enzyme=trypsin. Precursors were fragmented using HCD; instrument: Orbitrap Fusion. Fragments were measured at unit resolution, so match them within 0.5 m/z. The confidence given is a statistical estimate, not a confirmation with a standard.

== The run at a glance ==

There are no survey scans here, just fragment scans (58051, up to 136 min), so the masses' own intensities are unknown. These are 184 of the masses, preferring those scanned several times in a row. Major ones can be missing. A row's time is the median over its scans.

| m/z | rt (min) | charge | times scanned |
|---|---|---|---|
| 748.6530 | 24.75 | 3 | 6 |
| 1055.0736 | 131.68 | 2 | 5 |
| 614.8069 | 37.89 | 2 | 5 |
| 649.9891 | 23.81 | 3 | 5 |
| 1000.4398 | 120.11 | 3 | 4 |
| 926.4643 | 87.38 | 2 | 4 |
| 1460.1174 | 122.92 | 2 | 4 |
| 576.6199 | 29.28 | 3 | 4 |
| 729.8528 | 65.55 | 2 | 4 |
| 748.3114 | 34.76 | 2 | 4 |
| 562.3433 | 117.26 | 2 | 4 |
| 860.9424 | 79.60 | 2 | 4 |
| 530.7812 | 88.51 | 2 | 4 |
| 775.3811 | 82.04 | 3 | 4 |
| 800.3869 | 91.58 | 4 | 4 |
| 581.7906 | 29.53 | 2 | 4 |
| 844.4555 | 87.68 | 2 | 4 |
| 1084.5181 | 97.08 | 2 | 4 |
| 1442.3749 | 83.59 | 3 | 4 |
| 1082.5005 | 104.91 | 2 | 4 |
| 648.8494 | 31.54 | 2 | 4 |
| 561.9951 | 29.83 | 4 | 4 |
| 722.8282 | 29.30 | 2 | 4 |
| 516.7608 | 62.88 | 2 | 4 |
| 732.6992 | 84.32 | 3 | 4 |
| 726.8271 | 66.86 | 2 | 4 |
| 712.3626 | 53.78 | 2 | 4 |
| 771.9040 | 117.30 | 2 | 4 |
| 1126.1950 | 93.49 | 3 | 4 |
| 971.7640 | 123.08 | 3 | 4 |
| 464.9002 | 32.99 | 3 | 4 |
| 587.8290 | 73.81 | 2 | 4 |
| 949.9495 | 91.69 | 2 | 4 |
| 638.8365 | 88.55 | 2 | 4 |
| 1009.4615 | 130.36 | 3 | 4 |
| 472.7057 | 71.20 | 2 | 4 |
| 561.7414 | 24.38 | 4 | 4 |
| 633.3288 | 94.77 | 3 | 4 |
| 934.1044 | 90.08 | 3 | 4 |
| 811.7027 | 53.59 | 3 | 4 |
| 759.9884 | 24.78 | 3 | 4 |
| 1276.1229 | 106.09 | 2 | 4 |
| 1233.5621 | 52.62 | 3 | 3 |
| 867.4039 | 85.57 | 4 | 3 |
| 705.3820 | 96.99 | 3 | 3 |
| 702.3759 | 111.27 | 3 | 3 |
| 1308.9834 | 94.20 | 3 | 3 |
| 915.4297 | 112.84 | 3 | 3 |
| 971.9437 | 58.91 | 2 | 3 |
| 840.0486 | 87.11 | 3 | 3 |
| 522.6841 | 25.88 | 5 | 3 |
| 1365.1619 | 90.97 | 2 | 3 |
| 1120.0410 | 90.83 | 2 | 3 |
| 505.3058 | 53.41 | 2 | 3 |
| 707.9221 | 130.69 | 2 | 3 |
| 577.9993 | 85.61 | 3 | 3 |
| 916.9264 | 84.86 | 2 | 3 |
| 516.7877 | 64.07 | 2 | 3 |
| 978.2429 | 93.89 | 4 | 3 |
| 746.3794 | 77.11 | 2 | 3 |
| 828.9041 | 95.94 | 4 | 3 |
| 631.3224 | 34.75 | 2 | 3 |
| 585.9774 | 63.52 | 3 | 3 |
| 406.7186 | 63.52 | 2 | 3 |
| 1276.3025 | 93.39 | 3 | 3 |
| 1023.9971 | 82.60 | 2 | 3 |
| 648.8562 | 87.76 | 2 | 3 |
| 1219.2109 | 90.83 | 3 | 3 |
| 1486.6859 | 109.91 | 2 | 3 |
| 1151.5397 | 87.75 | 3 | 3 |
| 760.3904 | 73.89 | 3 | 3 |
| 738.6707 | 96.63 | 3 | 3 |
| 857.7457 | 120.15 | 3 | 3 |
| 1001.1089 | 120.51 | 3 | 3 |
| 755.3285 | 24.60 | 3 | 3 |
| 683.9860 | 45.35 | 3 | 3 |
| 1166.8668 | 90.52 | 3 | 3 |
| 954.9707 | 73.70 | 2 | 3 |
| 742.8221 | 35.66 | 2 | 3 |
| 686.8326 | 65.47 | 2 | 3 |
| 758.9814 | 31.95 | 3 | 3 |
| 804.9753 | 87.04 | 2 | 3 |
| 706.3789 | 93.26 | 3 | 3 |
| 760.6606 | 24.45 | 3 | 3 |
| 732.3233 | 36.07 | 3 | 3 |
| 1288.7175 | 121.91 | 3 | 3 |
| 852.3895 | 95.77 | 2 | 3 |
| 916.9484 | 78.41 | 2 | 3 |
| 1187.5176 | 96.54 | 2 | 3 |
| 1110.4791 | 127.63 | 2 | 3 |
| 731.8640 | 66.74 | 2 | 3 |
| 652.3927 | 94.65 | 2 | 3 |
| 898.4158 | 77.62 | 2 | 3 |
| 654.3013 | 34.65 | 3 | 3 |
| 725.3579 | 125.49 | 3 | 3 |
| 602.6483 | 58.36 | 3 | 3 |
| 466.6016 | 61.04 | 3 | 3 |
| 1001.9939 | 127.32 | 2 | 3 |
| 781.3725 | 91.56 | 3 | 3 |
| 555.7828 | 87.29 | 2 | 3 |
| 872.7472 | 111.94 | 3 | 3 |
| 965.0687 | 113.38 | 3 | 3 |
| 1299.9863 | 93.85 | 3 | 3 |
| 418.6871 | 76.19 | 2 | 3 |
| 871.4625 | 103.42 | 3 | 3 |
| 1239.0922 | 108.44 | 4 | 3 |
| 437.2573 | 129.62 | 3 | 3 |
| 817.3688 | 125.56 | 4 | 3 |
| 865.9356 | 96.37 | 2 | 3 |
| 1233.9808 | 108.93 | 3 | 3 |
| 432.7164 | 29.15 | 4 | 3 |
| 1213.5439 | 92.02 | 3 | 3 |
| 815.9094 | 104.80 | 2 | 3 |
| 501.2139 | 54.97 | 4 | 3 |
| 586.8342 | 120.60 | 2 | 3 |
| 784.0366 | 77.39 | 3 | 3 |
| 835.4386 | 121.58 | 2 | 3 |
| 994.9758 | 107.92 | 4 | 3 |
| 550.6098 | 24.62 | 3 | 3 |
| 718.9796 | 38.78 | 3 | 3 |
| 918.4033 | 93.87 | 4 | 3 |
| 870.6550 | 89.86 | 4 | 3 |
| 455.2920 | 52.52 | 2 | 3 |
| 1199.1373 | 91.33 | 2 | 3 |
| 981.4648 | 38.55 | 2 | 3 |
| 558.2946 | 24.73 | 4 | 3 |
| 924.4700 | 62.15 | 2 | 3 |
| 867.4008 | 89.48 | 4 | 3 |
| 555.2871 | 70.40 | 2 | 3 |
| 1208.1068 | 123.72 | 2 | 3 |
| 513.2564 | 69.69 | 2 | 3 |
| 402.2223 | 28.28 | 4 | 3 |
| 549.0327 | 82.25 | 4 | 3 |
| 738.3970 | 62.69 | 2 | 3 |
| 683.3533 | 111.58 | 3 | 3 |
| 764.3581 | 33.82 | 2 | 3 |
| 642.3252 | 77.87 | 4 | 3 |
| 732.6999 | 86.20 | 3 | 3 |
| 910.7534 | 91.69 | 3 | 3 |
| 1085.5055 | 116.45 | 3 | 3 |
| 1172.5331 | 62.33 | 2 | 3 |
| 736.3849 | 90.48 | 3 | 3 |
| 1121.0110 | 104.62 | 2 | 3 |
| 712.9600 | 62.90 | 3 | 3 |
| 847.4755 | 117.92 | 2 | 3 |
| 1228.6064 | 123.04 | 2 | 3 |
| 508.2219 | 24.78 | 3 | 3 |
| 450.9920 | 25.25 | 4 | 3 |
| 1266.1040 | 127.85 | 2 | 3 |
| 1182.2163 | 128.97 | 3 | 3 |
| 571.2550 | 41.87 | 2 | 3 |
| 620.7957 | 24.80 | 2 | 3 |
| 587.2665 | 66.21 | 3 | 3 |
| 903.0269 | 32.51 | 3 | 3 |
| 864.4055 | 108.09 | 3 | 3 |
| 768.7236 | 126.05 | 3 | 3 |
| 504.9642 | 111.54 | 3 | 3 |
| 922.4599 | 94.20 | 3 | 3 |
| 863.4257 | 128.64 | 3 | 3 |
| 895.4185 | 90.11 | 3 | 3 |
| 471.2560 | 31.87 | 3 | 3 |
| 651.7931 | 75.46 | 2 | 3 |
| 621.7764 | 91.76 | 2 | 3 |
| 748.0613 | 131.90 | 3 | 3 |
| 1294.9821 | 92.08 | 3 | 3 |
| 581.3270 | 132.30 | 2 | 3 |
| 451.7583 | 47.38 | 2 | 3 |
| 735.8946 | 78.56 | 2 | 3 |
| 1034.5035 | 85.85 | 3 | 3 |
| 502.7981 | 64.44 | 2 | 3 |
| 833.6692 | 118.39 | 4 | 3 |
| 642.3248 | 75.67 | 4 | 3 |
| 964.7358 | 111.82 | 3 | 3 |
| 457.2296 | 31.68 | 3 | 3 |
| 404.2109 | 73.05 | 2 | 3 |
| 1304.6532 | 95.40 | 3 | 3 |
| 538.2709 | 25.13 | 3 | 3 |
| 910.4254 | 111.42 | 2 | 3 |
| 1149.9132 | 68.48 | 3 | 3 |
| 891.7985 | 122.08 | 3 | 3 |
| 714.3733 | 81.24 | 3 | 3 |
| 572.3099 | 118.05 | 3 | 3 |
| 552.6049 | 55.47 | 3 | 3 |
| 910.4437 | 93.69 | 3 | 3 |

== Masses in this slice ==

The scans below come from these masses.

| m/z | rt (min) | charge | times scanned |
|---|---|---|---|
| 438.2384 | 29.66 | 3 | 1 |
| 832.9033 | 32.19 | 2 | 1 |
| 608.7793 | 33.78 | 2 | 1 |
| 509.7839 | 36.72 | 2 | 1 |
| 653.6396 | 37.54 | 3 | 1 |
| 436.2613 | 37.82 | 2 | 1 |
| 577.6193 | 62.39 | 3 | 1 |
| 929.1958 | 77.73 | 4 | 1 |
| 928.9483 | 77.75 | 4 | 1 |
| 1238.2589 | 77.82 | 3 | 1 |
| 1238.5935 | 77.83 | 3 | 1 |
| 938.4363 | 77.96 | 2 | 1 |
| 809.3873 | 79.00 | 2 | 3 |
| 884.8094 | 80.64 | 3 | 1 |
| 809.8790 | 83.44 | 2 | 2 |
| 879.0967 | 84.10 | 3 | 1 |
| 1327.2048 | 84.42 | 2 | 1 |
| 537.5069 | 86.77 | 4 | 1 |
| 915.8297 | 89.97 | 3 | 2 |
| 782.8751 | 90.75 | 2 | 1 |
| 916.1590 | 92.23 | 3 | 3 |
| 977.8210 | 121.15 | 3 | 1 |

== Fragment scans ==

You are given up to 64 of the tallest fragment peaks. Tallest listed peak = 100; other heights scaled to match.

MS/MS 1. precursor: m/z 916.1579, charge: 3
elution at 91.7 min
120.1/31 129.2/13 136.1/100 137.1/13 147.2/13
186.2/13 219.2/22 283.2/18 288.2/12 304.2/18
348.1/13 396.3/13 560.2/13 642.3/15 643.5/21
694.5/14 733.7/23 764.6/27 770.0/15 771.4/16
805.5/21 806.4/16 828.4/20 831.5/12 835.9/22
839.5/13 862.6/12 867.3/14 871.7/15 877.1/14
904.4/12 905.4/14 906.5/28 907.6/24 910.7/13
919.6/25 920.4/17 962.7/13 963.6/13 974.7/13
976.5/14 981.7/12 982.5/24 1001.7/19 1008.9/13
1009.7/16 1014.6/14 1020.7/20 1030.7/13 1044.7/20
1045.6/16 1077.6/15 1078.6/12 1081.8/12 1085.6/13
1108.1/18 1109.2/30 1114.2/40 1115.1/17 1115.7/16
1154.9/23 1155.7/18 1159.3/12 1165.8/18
Marked peaks:
288.2 → y2
694.5 → y6
906.5 → y8
1020.7 → y9
1077.6 → y10
831.5 → y15^2+
1044.7 → y20^2+
1165.8 → y22^2+
304.2 → b3
1014.6 → b10
1085.6 → b11
771.4 → b15^2+
642.3 → b6-NH3
219.2 → a2
867.3 → y16^2+ or y25^3+
120.1 → immonium F
1078.6 → y10 13C
Leading candidate: FVGINQAGQVALLQ(+0.98)TQGNPDGHVILR, probability 25% or FVGINQAGQVALLQTQGN(+0.98)PDGHVILR, probability 25% or FVGINQAGQVALLQTQ(+0.98)GNPDGHVILR, probability 20%

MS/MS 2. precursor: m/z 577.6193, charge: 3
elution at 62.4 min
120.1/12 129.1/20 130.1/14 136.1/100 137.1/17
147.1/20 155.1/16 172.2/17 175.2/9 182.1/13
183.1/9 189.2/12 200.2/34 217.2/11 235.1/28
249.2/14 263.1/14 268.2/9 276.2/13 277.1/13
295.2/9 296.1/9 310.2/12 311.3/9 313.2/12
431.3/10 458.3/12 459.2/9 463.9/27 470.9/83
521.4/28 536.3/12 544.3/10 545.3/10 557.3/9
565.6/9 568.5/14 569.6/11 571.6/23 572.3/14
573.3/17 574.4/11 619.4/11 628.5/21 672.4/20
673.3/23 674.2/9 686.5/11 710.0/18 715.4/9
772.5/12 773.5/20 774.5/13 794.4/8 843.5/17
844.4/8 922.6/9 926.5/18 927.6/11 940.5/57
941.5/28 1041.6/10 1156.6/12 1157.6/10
Marked peaks:
147.1 → y1
276.2 → y2
536.3 → y4
673.3 → y5
843.5 → y7
940.5 → y8
470.9 → y8^2+
1041.6 → y9
521.4 → y9^2+
1156.6 → y10
628.5 → y11^2+
710.0 → y12^2+
200.2 → b2
313.2 → b3
129.1 → y1-H2O
182.1 → b2-H2O
295.2 → b3-H2O
458.3 → b4-H2O
672.4 → b6-H2O
172.2 → a2
136.1 → immonium Y
674.2 → y5 13C
844.4 → y7 13C
941.5 → y8 13C
1157.6 → y10 13C
Leading candidate: QAIYVDTPGLHMEEK, probability 99%

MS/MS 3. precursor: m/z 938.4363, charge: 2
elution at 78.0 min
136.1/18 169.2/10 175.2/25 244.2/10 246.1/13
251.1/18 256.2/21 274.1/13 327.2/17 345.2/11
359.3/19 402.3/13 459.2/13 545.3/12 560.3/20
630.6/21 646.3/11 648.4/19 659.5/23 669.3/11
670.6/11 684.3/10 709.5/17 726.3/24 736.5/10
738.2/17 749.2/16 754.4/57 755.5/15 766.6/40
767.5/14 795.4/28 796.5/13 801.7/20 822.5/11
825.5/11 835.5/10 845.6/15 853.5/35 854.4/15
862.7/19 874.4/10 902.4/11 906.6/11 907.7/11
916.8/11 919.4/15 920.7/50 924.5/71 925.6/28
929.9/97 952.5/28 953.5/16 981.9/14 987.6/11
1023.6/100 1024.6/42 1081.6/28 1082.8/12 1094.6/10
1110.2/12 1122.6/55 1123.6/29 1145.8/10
Marked peaks:
175.2 → y1
359.3 → y3
545.3 → y5
648.4 → y6
795.4 → y7
924.5 → y8
1023.6 → y9
1122.6 → y10
630.6 → y11^2+
709.5 → y13^2+
738.2 → y14^2+
766.6 → y15^2+
845.6 → y17^2+
274.1 → b3
345.2 → b4
402.3 → b5
459.2 → b6
560.3 → b7
754.4 → b9
853.5 → b10
952.5 → b11
1081.6 → b12
169.2 → b2-H2O
256.2 → b3-H2O
327.2 → b4-H2O
736.5 → b9-H2O
835.5 → b10-H2O
246.1 → a3
825.5 → a10
929.9 → parent-H2O^2+
755.5 → b9 13C
796.5 → y7 13C
854.4 → b10 13C
925.6 → y8 13C
953.5 → b11 13C
1024.6 → y9 13C
1123.6 → y10 13C
Leading candidate: [+27.9949]-TGSAGGTGHVVEFCGEAIR, probability 40%

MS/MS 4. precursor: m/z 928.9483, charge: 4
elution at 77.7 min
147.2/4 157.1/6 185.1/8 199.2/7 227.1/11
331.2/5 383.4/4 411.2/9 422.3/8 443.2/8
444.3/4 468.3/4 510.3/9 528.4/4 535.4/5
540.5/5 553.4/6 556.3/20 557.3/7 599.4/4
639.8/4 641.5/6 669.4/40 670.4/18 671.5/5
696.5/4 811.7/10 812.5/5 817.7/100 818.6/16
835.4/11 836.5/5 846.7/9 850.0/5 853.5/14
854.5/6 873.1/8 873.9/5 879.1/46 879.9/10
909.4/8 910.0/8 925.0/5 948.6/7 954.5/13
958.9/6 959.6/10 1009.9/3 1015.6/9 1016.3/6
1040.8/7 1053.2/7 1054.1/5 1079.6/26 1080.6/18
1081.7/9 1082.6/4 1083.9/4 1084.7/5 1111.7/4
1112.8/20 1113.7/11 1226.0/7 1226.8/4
Marked peaks:
147.2 → y1
510.3 → y4
696.5 → y6
909.4 → y17^2+
1112.8 → y21^2+
846.7 → y24^3+
879.1 → y25^3+
954.5 → y27^3+
1015.6 → y29^3+
443.2 → b4
556.3 → b5
669.4 → b6
853.5 → b8
1079.6 → b10
540.5 → b10^2+
948.6 → b18^2+
835.4 → b8-H2O
528.4 → a5
817.7 → y23^3+ or b16^2+
557.3 → b5 13C
670.4 → b6 13C
836.5 → b8-H2O 13C
854.5 → b8 13C
1080.6 → b10 13C
Leading candidate: SFAHLLPSPEPSPEGSYVGQHSQGLGGHYADSYLK, probability 99%

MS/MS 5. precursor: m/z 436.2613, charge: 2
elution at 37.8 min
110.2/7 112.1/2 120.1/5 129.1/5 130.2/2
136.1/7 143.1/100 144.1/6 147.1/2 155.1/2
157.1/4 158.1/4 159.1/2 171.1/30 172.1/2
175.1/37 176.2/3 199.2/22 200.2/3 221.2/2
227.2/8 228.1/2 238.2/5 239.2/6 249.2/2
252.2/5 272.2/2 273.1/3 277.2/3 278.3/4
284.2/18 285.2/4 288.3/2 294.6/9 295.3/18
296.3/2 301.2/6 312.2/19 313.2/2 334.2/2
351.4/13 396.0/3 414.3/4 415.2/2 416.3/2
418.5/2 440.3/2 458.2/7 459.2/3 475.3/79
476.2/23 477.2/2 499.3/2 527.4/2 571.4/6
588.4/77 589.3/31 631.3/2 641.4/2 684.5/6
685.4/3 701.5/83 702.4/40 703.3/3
Marked peaks:
175.1 → y1
312.2 → y2
475.3 → y3
588.4 → y4
294.6 → y4^2+
701.5 → y5
351.4 → y5^2+
171.1 → b2
284.2 → b3
157.1 → y1-H2O
158.1 → y1-NH3
458.2 → y3-NH3
571.4 → y4-NH3
684.5 → y5-NH3
143.1 → a2
110.2 → immonium H
136.1 → immonium Y
476.2 → y3 13C
589.3 → y4 13C
685.4 → y5-NH3 13C
702.4 → y5 13C
Leading candidate: GILLYHR, probability 99%

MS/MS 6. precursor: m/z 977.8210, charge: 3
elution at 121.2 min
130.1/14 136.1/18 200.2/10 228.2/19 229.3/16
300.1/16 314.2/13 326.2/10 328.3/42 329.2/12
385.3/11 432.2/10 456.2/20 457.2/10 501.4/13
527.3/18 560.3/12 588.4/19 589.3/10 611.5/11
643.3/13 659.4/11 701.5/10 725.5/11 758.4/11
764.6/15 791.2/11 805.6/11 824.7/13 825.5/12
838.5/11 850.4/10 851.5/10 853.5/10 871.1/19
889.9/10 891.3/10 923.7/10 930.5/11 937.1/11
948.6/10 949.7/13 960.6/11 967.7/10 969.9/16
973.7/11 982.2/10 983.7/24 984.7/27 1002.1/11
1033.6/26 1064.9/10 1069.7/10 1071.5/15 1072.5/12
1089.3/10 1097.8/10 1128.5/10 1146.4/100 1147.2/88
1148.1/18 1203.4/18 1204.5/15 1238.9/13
Marked peaks:
501.4 → y4
588.4 → y5
701.5 → y6
838.5 → y7
1097.8 → y19^2+
1146.4 → y20^2+
1203.4 → y21^2+
1238.9 → y22^2+
328.3 → b3
456.2 → b4
527.3 → b5
850.4 → b8-NH3
983.7 → y17^2+ or b18^2+
589.3 → y5 13C
Leading candidate: (+27.99)-SLVQANPEVAMDSIIHMTQHISPTQR, probability 30% or S(+27.99)LVQANPEVAMDSIIHMTQHISPTQR, probability 5%

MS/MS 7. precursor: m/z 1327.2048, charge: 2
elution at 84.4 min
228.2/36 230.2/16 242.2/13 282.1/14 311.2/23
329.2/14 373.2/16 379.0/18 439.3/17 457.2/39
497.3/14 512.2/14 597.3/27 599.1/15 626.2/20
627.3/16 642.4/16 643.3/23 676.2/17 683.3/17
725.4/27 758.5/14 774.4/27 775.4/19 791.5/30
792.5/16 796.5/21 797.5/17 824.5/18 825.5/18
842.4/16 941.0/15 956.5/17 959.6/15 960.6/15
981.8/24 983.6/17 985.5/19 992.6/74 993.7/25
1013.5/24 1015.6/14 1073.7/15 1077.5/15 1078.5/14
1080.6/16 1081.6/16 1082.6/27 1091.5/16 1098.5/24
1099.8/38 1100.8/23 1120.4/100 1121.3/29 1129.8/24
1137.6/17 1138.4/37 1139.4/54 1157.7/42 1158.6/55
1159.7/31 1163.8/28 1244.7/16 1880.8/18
Marked peaks:
373.2 → y3
597.3 → y5
791.5 → y7
1157.7 → y11
1244.7 → y12
242.2 → b3
329.2 → b4
626.2 → b7
683.3 → b8
956.5 → b11
1013.5 → b12
774.4 → y7-NH3
311.2 → b4-H2O
1098.5 → a13
985.5 → a12 or y9-H2O
792.5 → y7 13C
Leading candidate: AIGSSPLGSGEGLLGLSPGPN(+0.98)GHSHLLK, probability 80%

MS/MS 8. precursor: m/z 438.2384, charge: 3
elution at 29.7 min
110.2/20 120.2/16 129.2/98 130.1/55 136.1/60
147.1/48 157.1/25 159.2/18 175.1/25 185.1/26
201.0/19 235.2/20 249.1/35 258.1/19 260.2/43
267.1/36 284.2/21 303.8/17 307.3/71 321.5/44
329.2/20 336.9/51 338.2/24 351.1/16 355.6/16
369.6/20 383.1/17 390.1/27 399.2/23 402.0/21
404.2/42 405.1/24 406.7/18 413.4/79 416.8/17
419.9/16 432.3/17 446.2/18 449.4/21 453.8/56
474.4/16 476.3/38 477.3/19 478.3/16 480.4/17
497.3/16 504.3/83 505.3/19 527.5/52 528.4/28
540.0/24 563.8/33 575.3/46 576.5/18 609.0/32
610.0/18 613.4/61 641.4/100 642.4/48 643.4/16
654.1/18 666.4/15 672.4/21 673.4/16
Marked peaks:
147.1 → y1
260.2 → y2
575.3 → y5
672.4 → y6
336.9 → y6^2+
504.3 → b4
641.4 → b5
321.5 → b5^2+
369.6 → b6^2+
413.4 → b7^2+
527.5 → b9^2+
432.3 → parent-H2O^3+
110.2 → immonium H
576.5 → y5 13C
642.4 → b5 13C
Leading candidate: FRAEHPSVEIK, probability 99%

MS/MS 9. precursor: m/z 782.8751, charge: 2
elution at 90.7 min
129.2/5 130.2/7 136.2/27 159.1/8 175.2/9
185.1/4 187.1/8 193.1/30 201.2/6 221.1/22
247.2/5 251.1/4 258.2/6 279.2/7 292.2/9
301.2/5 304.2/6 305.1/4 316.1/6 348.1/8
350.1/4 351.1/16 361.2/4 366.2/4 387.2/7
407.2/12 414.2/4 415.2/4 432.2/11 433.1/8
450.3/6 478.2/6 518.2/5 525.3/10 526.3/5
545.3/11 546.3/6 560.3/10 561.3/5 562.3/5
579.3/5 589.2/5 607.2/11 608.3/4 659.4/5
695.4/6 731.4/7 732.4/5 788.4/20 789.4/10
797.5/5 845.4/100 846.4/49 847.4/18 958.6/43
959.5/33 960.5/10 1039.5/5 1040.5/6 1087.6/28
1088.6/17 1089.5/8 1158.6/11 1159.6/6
Marked peaks:
175.2 → y1
304.2 → y2
432.2 → y3
545.3 → y4
731.4 → y5
788.4 → y6
845.4 → y7
958.6 → y8
1087.6 → y9
1158.6 → y10
221.1 → b2
292.2 → b3
407.2 → b4
478.2 → b5
607.2 → b6
589.2 → b6-H2O
193.1 → a2
450.3 → a5
579.3 → a6
136.2 → immonium Y
159.1 → immonium W
608.3 → b6 13C
789.4 → y6 13C
846.4 → y7 13C
959.5 → y8 13C
1088.6 → y9 13C
1159.6 → y10 13C
Leading candidate: GYADAEIGGWLQER, probability 99%

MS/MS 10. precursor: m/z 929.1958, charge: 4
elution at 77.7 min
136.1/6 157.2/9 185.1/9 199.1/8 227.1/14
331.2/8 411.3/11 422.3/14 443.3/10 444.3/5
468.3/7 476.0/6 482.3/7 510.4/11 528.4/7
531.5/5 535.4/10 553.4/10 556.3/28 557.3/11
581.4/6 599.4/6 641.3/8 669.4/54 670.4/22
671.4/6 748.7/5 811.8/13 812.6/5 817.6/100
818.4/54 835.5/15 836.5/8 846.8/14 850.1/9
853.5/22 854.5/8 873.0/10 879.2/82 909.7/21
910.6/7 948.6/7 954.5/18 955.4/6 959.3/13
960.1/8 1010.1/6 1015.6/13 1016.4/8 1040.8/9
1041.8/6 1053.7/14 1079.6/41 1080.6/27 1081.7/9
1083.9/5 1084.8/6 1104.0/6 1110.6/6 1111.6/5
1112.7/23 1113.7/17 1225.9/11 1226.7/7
Marked peaks:
510.4 → y4
1053.7 → y9
1110.6 → y10
909.7 → y17^2+
959.3 → y18^2+
1040.8 → y19^2+
1112.7 → y21^2+
1225.9 → y23^2+
846.8 → y24^3+
879.2 → y25^3+
954.5 → y27^3+
1015.6 → y29^3+
443.3 → b4
556.3 → b5
669.4 → b6
853.5 → b8
476.0 → b9^2+
1079.6 → b10
948.6 → b18^2+
835.5 → b8-H2O
528.4 → a5
817.6 → b16^2+ or y23^3+
136.1 → immonium Y
557.3 → b5 13C
670.4 → b6 13C
836.5 → b8-H2O 13C
854.5 → b8 13C
1080.6 → b10 13C
Leading candidate: SFAHLLPSPEPSPEGSYVGQHSQGLGGHYADSYLK with an M+1 precursor, probability 35% or SFAHLLPSPEPSPEGSYVGQHSQ(+0.98)GLGGHYADSYLK, probability 30% or SFAHLLPSPEPSPEGSYVGQ(+0.98)HSQGLGGHYADSYLK, probability 10%

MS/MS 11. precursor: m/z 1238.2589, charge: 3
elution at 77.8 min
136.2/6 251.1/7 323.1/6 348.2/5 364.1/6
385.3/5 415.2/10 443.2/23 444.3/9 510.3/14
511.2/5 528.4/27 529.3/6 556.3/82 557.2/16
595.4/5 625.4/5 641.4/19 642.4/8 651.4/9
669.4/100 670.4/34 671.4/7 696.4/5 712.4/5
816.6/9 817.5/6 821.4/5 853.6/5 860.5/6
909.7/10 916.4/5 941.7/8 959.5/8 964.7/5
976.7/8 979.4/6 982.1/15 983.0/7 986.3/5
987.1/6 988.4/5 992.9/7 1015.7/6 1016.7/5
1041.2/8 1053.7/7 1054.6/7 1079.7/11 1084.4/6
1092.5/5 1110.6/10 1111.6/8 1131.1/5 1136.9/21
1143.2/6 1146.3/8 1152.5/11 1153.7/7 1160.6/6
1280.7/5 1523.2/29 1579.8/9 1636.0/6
The same neutral mass as scan 4, in a different charge state and at about the same time. Recurring here: that scan's b4, b5, b6, b8, b10, y4, y6 and y17^2+.
Marked peaks:
510.3 → y4
625.4 → y5
696.4 → y6
1110.6 → y10
1280.7 → y12
909.7 → y17^2+
1636.0 → y31^2+
1136.9 → y32^3+
443.2 → b4
556.3 → b5
669.4 → b6
853.6 → b8
1079.7 → b10
1041.2 → b20^2+
979.4 → y8-NH3
1092.5 → y10-H2O
651.4 → b6-H2O
415.2 → a4
528.4 → a5
136.2 → immonium Y
444.3 → b4 13C
511.2 → y4 13C
557.2 → b5 13C
670.4 → b6 13C
1111.6 → y10 13C
Leading candidate: SFAHLLPSPEPSPEGSYVGQHSQGLGGHYADSYLK, probability 98%

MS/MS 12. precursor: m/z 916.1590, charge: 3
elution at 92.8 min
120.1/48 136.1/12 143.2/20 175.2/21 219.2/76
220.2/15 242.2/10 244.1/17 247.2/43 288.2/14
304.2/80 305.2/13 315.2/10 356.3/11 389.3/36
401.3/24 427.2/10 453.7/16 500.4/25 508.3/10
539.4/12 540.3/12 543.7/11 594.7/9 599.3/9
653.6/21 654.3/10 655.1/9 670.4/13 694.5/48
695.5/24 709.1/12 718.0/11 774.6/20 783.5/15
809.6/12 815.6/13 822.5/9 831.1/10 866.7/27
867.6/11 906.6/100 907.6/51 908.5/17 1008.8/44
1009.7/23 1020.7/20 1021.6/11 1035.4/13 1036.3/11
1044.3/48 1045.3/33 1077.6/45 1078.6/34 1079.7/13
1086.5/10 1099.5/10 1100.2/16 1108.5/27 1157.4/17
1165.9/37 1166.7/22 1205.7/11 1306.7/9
Marked peaks:
175.2 → y1
288.2 → y2
401.3 → y3
500.4 → y4
694.5 → y6
809.6 → y7
906.6 → y8
1020.7 → y9
1077.6 → y10
539.4 → y10^2+
1205.7 → y11
1306.7 → y12
718.0 → y13^2+
774.6 → y14^2+
831.1 → y15^2+
866.7 → y16^2+
1008.8 → y19^2+
1044.3 → y20^2+
1108.5 → y21^2+
1165.9 → y22^2+
247.2 → b2
304.2 → b3
1086.5 → b11
709.1 → y13-H2O^2+
219.2 → a2
389.3 → a4
120.1 → immonium F
695.5 → y6 13C
907.6 → y8 13C
1021.6 → y9 13C
1078.6 → y10 13C
Leading candidate: FVGIN(+0.98)QAGQVALLQTQGNPDGHVILR, probability 45% or FVGINQ(+0.98)AGQVALLQTQGNPDGHVILR, probability 30% or FVGINQAGQ(+0.98)VALLQTQGNPDGHVILR, probability 20%

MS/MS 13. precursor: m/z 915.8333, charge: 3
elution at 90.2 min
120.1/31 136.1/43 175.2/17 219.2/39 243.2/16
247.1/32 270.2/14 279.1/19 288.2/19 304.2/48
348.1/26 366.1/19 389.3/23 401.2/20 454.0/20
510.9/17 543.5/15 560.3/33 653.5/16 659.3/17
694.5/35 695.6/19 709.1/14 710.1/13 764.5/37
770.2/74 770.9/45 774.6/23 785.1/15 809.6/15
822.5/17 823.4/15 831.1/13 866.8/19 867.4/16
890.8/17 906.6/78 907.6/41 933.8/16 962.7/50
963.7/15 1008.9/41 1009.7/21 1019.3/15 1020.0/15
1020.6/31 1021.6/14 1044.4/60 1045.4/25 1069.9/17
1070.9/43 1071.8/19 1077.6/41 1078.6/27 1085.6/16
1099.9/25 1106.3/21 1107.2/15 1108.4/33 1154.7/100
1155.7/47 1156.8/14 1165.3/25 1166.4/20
Marked peaks:
175.2 → y1
288.2 → y2
401.2 → y3
694.5 → y6
348.1 → y6^2+
809.6 → y7
906.6 → y8
454.0 → y8^2+
1020.6 → y9
1077.6 → y10
774.6 → y14^2+
831.1 → y15^2+
866.8 → y16^2+
1008.9 → y19^2+
1044.4 → y20^2+
1108.4 → y21^2+
1165.3 → y22^2+
247.1 → b2
304.2 → b3
659.3 → b6
1085.6 → b11
543.5 → b11^2+
270.2 → y2-H2O
219.2 → a2
389.3 → a4
510.9 → y9^2+ or y14-H2O^3+
120.1 → immonium F
695.6 → y6 13C
907.6 → y8 13C
1021.6 → y9 13C
1078.6 → y10 13C
Leading candidate: FVGINQAGQVALLQTQGNPDGHVILR, probability 99%

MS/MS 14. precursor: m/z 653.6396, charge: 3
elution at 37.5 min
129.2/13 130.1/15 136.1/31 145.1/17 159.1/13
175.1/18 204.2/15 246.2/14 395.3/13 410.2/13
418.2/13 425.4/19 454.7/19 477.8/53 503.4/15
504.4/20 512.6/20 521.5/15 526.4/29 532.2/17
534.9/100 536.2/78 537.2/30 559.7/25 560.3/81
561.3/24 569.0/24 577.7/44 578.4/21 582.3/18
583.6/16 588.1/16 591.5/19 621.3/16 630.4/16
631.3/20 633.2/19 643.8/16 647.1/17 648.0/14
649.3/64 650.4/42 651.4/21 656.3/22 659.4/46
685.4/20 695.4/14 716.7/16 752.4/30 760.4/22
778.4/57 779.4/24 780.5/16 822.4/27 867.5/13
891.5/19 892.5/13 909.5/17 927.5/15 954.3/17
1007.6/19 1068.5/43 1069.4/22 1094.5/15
Marked peaks:
204.2 → y2
536.2 → y6
649.3 → y7
778.4 → y8
891.5 → y9
503.4 → y10^2+
633.2 → y13^2+
159.1 → b2
395.3 → b4
532.2 → b5
695.4 → b6
954.3 → b9
477.8 → b9^2+
1068.5 → b10
534.9 → b10^2+
591.5 → b11^2+
129.2 → y1-H2O
631.3 → y7-H2O
760.4 → y8-H2O
136.1 → immonium Y
537.2 → y6 13C
779.4 → y8 13C
892.5 → y9 13C
1069.4 → b10 13C
Leading candidate: TGVHHYSGN[+0.9840]NIELGTACGK, probability 80%

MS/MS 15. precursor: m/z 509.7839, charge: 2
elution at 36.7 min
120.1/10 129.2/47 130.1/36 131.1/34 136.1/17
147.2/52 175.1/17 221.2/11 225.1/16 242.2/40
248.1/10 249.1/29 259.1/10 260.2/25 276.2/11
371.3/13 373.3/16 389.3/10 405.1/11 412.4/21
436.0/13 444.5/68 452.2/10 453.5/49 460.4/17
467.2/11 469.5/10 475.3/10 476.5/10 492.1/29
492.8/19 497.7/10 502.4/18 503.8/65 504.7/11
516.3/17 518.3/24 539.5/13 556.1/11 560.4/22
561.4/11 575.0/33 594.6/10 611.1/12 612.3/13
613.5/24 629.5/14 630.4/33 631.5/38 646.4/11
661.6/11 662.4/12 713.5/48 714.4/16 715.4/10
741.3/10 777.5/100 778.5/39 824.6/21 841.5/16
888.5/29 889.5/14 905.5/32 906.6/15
Marked peaks:
147.2 → y1
260.2 → y2
373.3 → y3
502.4 → y4
630.4 → y5
777.5 → y6
905.5 → y7
453.5 → y7^2+
242.2 → b2
646.4 → b5
129.2 → y1-H2O
888.5 → y7-NH3
225.1 → b2-NH3
371.3 → b3-H2O
741.3 → b6-H2O
389.3 → b3 or y6^2+
778.5 → y6 13C
889.5 → y7-NH3 13C
906.6 → y7 13C
Leading candidate: IQM(+15.99)QELIK, probability 99%

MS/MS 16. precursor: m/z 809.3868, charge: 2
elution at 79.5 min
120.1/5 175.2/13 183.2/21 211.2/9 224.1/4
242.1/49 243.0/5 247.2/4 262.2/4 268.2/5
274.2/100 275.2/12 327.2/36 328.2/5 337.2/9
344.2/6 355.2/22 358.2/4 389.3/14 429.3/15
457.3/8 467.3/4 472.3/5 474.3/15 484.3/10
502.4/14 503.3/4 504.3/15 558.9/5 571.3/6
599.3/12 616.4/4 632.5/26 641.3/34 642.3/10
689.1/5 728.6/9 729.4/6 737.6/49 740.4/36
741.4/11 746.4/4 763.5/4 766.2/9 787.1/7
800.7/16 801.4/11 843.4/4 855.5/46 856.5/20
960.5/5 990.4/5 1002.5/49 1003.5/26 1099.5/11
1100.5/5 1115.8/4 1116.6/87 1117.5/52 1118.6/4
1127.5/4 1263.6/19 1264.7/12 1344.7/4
Marked peaks:
175.2 → y1
274.2 → y2
389.3 → y3
504.3 → y4
641.3 → y5
740.4 → y6
855.5 → y7
1002.5 → y8
1116.6 → y9
558.9 → y9^2+
1263.6 → y10
632.5 → y10^2+
689.1 → y11^2+
737.6 → y12^2+
766.2 → y13^2+
242.1 → b3
355.2 → b4
502.4 → b5
616.4 → b6
763.5 → b7
1344.7 → b12
1099.5 → y9-NH3
728.6 → y12-H2O^2+
224.1 → b3-H2O
337.2 → b4-H2O
484.3 → b5-H2O
599.3 → b6-NH3
746.4 → b7-NH3
960.5 → b9-NH3
327.2 → a4
474.3 → a5
800.7 → parent-H2O^2+
120.1 → immonium F
503.3 → b5 13C
642.3 → y5 13C
741.4 → y6 13C
856.5 → y7 13C
1003.5 → y8 13C
1100.5 → y9-NH3 13C
1117.5 → y9 13C
1264.7 → y10 13C
Leading candidate: SGPLFNFDVHDDVR, probability 99%

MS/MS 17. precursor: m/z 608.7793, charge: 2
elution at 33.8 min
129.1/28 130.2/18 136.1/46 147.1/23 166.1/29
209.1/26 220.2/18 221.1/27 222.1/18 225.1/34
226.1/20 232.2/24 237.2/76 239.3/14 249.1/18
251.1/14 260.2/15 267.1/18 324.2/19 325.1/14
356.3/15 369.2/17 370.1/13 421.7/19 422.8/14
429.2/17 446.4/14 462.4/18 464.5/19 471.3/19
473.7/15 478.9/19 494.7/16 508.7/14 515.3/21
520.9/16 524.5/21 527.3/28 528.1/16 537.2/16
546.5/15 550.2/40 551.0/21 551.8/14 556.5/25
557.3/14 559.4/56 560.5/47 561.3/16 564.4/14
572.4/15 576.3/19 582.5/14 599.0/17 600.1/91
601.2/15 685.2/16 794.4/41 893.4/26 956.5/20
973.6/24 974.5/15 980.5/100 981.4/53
Marked peaks:
232.2 → y2
537.2 → y5
794.4 → y7
893.4 → y8
980.5 → y9
559.4 → y10^2+
237.2 → b2
324.2 → b3
209.1 → a2
600.1 → parent-H2O^2+
981.4 → y9 13C
Leading candidate: VHSVAWSCDGR, probability 90%

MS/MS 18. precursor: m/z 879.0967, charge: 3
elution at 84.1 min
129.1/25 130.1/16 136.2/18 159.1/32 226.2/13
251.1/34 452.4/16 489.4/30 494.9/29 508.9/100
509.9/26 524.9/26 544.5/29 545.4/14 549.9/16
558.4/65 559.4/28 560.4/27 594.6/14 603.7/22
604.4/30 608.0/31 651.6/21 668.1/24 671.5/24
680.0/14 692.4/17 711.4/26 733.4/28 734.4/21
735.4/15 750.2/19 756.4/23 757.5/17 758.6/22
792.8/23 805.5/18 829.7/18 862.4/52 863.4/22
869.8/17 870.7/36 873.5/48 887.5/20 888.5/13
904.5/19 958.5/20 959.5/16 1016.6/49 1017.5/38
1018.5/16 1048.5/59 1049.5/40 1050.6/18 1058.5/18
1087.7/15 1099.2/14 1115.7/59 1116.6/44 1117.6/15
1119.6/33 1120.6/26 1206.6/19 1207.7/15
Marked peaks:
489.4 → y3
604.4 → y4
733.4 → y5
862.4 → y6
1048.5 → y7
524.9 → y7^2+
1119.6 → y8
1206.6 → y9
668.1 → y11^2+
711.4 → y12^2+
792.8 → y20^3+
692.4 → b5
452.4 → b7^2+
508.9 → b8^2+
1115.7 → b9
558.4 → b9^2+
608.0 → b10^2+
651.6 → b11^2+
680.0 → b12^2+
887.5 → b16^2+
129.1 → y1-H2O
750.2 → b14-H2O^2+ or y19^3+
1016.6 → b8 or b18^2+
873.5 → parent-H2O^3+
159.1 → immonium W
863.4 → y6 13C
1049.5 → y7 13C
1116.6 → b9 13C
1120.6 → y8 13C
1207.7 → y9 13C
Leading candidate: MEQFRPNLVVSGASAWEEDRWK, probability 99%

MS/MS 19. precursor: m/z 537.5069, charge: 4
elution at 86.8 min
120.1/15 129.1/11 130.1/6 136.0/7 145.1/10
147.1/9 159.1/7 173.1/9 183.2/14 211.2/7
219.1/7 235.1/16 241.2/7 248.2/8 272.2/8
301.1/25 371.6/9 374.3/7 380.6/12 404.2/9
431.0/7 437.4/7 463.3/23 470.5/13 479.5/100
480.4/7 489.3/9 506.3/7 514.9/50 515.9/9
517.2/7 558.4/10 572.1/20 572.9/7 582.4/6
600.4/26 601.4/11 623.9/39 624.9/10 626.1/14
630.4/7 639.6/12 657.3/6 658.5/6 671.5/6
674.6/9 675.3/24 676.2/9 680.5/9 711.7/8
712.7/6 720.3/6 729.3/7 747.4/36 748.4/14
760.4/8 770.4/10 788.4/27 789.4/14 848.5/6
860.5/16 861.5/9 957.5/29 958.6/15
Marked peaks:
147.1 → y1
248.2 → y2
463.3 → y4
600.4 → y5
747.4 → y6
374.3 → y6^2+
860.5 → y7
431.0 → y7^2+
957.5 → y8
479.5 → y8^2+
514.9 → y9^2+
623.9 → y11^2+
680.5 → y12^2+
626.1 → y16^3+
173.1 → b2
272.2 → b3
675.3 → b6
129.1 → y1-H2O
582.4 → y5-H2O
729.3 → y6-H2O
671.5 → y12-H2O^2+
657.3 → b6-H2O
770.4 → b7-H2O
145.1 → a2
788.4 → b7 or y14^2+
120.1 → immonium F
136.0 → immonium Y
601.4 → y5 13C
676.2 → b6 13C
748.4 → y6 13C
861.5 → y7 13C
958.6 → y8 13C
Leading candidate: DGVYHCLICDAPLFHSQTK, probability 90%

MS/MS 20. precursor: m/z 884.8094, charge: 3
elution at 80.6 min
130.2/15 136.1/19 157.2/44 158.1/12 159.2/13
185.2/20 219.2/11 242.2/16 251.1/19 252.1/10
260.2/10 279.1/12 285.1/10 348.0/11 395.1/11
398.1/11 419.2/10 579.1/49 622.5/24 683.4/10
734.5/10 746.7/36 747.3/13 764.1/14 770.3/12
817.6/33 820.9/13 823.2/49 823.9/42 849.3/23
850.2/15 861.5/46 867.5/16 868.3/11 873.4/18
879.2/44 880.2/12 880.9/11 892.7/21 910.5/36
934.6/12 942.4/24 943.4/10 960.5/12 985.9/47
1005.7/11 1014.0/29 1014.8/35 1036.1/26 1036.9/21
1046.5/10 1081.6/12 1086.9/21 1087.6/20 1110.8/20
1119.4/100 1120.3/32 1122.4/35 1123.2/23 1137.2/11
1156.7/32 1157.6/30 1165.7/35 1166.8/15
Marked peaks:
260.2 → y2
734.5 → y6
1156.7 → y11
579.1 → y11^2+
764.1 → y15^2+
820.9 → y16^2+
849.3 → y17^2+
942.4 → y19^2+
985.9 → y20^2+
1014.0 → y21^2+
1119.4 → y23^2+
746.7 → y23^3+
823.9 → y26^3+
861.5 → y27^3+
185.2 → b2
683.4 → b8
770.3 → b9
130.2 → y1-NH3
398.1 → b5-H2O
157.2 → a2
242.2 → b3 or y2-H2O
622.5 → y12^2+ or y19-H2O^3+
879.2 → parent-H2O^3+
Leading candidate: AIGSSPLGSGEGLLGLSPGPNGHSHLLK, probability 90%

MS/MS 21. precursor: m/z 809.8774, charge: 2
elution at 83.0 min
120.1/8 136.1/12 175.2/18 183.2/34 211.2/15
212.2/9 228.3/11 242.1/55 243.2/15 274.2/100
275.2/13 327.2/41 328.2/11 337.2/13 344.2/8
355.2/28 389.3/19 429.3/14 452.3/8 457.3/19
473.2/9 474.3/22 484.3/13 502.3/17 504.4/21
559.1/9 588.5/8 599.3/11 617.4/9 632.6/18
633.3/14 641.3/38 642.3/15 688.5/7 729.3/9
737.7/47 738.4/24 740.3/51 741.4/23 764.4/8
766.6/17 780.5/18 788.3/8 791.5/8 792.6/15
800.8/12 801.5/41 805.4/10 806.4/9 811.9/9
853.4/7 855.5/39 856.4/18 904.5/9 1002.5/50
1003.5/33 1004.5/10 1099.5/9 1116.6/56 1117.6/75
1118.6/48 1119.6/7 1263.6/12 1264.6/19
Compared with scan 16, this peptide measures about 0.98 Da heavier. Recurring here: scan 16's y3, y4, y5, y6, y7, y8, y12^2+ and y13^2+.
Marked peaks:
175.2 → y1
274.2 → y2
389.3 → y3
504.4 → y4
641.3 → y5
740.3 → y6
855.5 → y7
1002.5 → y8
1117.6 → y9
1264.6 → y10
737.7 → y12^2+
766.6 → y13^2+
242.1 → b3
355.2 → b4
502.3 → b5
617.4 → b6
764.4 → b7
337.2 → b4-H2O
484.3 → b5-H2O
599.3 → b6-H2O
474.3 → a5
800.8 → parent-H2O^2+
120.1 → immonium F
642.3 → y5 13C
741.4 → y6 13C
856.4 → y7 13C
1003.5 → y8 13C
1118.6 → y9 13C
Leading candidate: SGPLFN(+0.98)FDVHDDVR, probability 98%

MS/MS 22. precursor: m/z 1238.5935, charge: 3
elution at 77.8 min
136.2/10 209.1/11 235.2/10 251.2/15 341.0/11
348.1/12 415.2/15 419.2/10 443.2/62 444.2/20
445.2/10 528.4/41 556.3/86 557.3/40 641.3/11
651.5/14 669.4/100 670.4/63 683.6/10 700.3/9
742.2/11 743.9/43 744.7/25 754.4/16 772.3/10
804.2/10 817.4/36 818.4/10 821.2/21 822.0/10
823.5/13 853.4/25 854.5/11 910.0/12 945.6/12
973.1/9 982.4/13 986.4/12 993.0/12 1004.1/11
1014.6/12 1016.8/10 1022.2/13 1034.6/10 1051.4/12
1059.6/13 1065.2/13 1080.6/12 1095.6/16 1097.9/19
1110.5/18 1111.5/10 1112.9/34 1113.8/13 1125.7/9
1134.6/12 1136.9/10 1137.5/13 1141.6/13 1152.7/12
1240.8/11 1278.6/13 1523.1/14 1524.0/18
Marked peaks:
1110.5 → y10
1112.9 → y21^2+
742.2 → y21^3+
1523.1 → y29^2+
235.2 → b2
443.2 → b4
556.3 → b5
669.4 → b6
853.4 → b8
415.2 → a4
817.4 → b16^2+ or y23^3+
444.2 → b4 13C
557.3 → b5 13C
854.5 → b8 13C
1111.5 → y10 13C
Leading candidate: SFAHLLPSPEPSPEGSYVGQHSQGLGGHYADSYLK with an M+1 precursor, probability 50% or SFAHLLPSPEPSPEGSYVGQHSQ(+0.98)GLGGHYADSYLK, probability 15% or SFAHLLPSPEPSPEGSYVGQ(+0.98)HSQGLGGHYADSYLK, probability 5%

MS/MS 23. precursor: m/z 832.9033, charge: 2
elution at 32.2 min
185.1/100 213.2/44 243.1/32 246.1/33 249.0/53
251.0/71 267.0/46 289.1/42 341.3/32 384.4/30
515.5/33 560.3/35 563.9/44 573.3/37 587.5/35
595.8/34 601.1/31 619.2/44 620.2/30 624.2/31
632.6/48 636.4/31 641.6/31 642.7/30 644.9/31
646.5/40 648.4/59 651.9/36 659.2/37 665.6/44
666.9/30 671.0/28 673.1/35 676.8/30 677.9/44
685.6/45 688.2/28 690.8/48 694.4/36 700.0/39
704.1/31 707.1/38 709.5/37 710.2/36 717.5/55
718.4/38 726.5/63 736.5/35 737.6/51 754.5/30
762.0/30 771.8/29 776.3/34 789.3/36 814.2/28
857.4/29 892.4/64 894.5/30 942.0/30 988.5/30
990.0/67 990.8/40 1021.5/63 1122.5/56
Marked peaks:
246.1 → y2
573.3 → y5
688.2 → y6
789.3 → y7
892.4 → y8
1021.5 → y9
1122.5 → y10
726.5 → y13^2+
213.2 → b2
341.3 → b3
754.5 → b7-H2O
857.4 → b8-H2O
185.1 → a2
Leading candidate: VIQNSTECTDAQQVK with an M+1 precursor, probability 90%

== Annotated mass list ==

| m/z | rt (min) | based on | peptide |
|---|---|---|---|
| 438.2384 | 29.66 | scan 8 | FRAEHPSVEIK |
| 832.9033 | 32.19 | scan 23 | VIQNSTECTDAQQVK with an M+1 precursor |
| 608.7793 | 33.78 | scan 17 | VHSVAWSCDGR |
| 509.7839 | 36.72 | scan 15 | IQM(+15.99)QELIK |
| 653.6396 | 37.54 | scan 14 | TGVHHYSGN[+0.9840]NIELGTACGK (uncertain) |
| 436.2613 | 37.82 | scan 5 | GILLYHR |
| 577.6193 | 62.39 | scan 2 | QAIYVDTPGLHMEEK |
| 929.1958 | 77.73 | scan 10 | SFAHLLPSPEPSPEGSYVGQHSQGLGGHYADSYLK with an M+1 precursor (only a guess) |
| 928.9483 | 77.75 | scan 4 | SFAHLLPSPEPSPEGSYVGQHSQGLGGHYADSYLK |
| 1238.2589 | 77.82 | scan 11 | SFAHLLPSPEPSPEGSYVGQHSQGLGGHYADSYLK |
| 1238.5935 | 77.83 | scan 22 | SFAHLLPSPEPSPEGSYVGQHSQGLGGHYADSYLK with an M+1 precursor (uncertain) |
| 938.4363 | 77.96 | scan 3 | [+27.9949]-TGSAGGTGHVVEFCGEAIR (only a guess) |
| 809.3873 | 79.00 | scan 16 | SGPLFNFDVHDDVR |
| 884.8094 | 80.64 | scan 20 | AIGSSPLGSGEGLLGLSPGPNGHSHLLK |
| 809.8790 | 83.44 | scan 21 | SGPLFN(+0.98)FDVHDDVR |
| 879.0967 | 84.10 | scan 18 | MEQFRPNLVVSGASAWEEDRWK |
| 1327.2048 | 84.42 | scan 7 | AIGSSPLGSGEGLLGLSPGPN(+0.98)GHSHLLK (uncertain) |
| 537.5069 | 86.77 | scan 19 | DGVYHCLICDAPLFHSQTK |
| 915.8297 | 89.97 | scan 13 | FVGINQAGQVALLQTQGNPDGHVILR |
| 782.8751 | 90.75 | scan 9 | GYADAEIGGWLQER |
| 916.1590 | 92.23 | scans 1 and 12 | FVGIN(+0.98)QAGQVALLQTQGNPDGHVILR (site uncertain) |
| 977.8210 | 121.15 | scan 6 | (+27.99)-SLVQANPEVAMDSIIHMTQHISPTQR (only a guess) |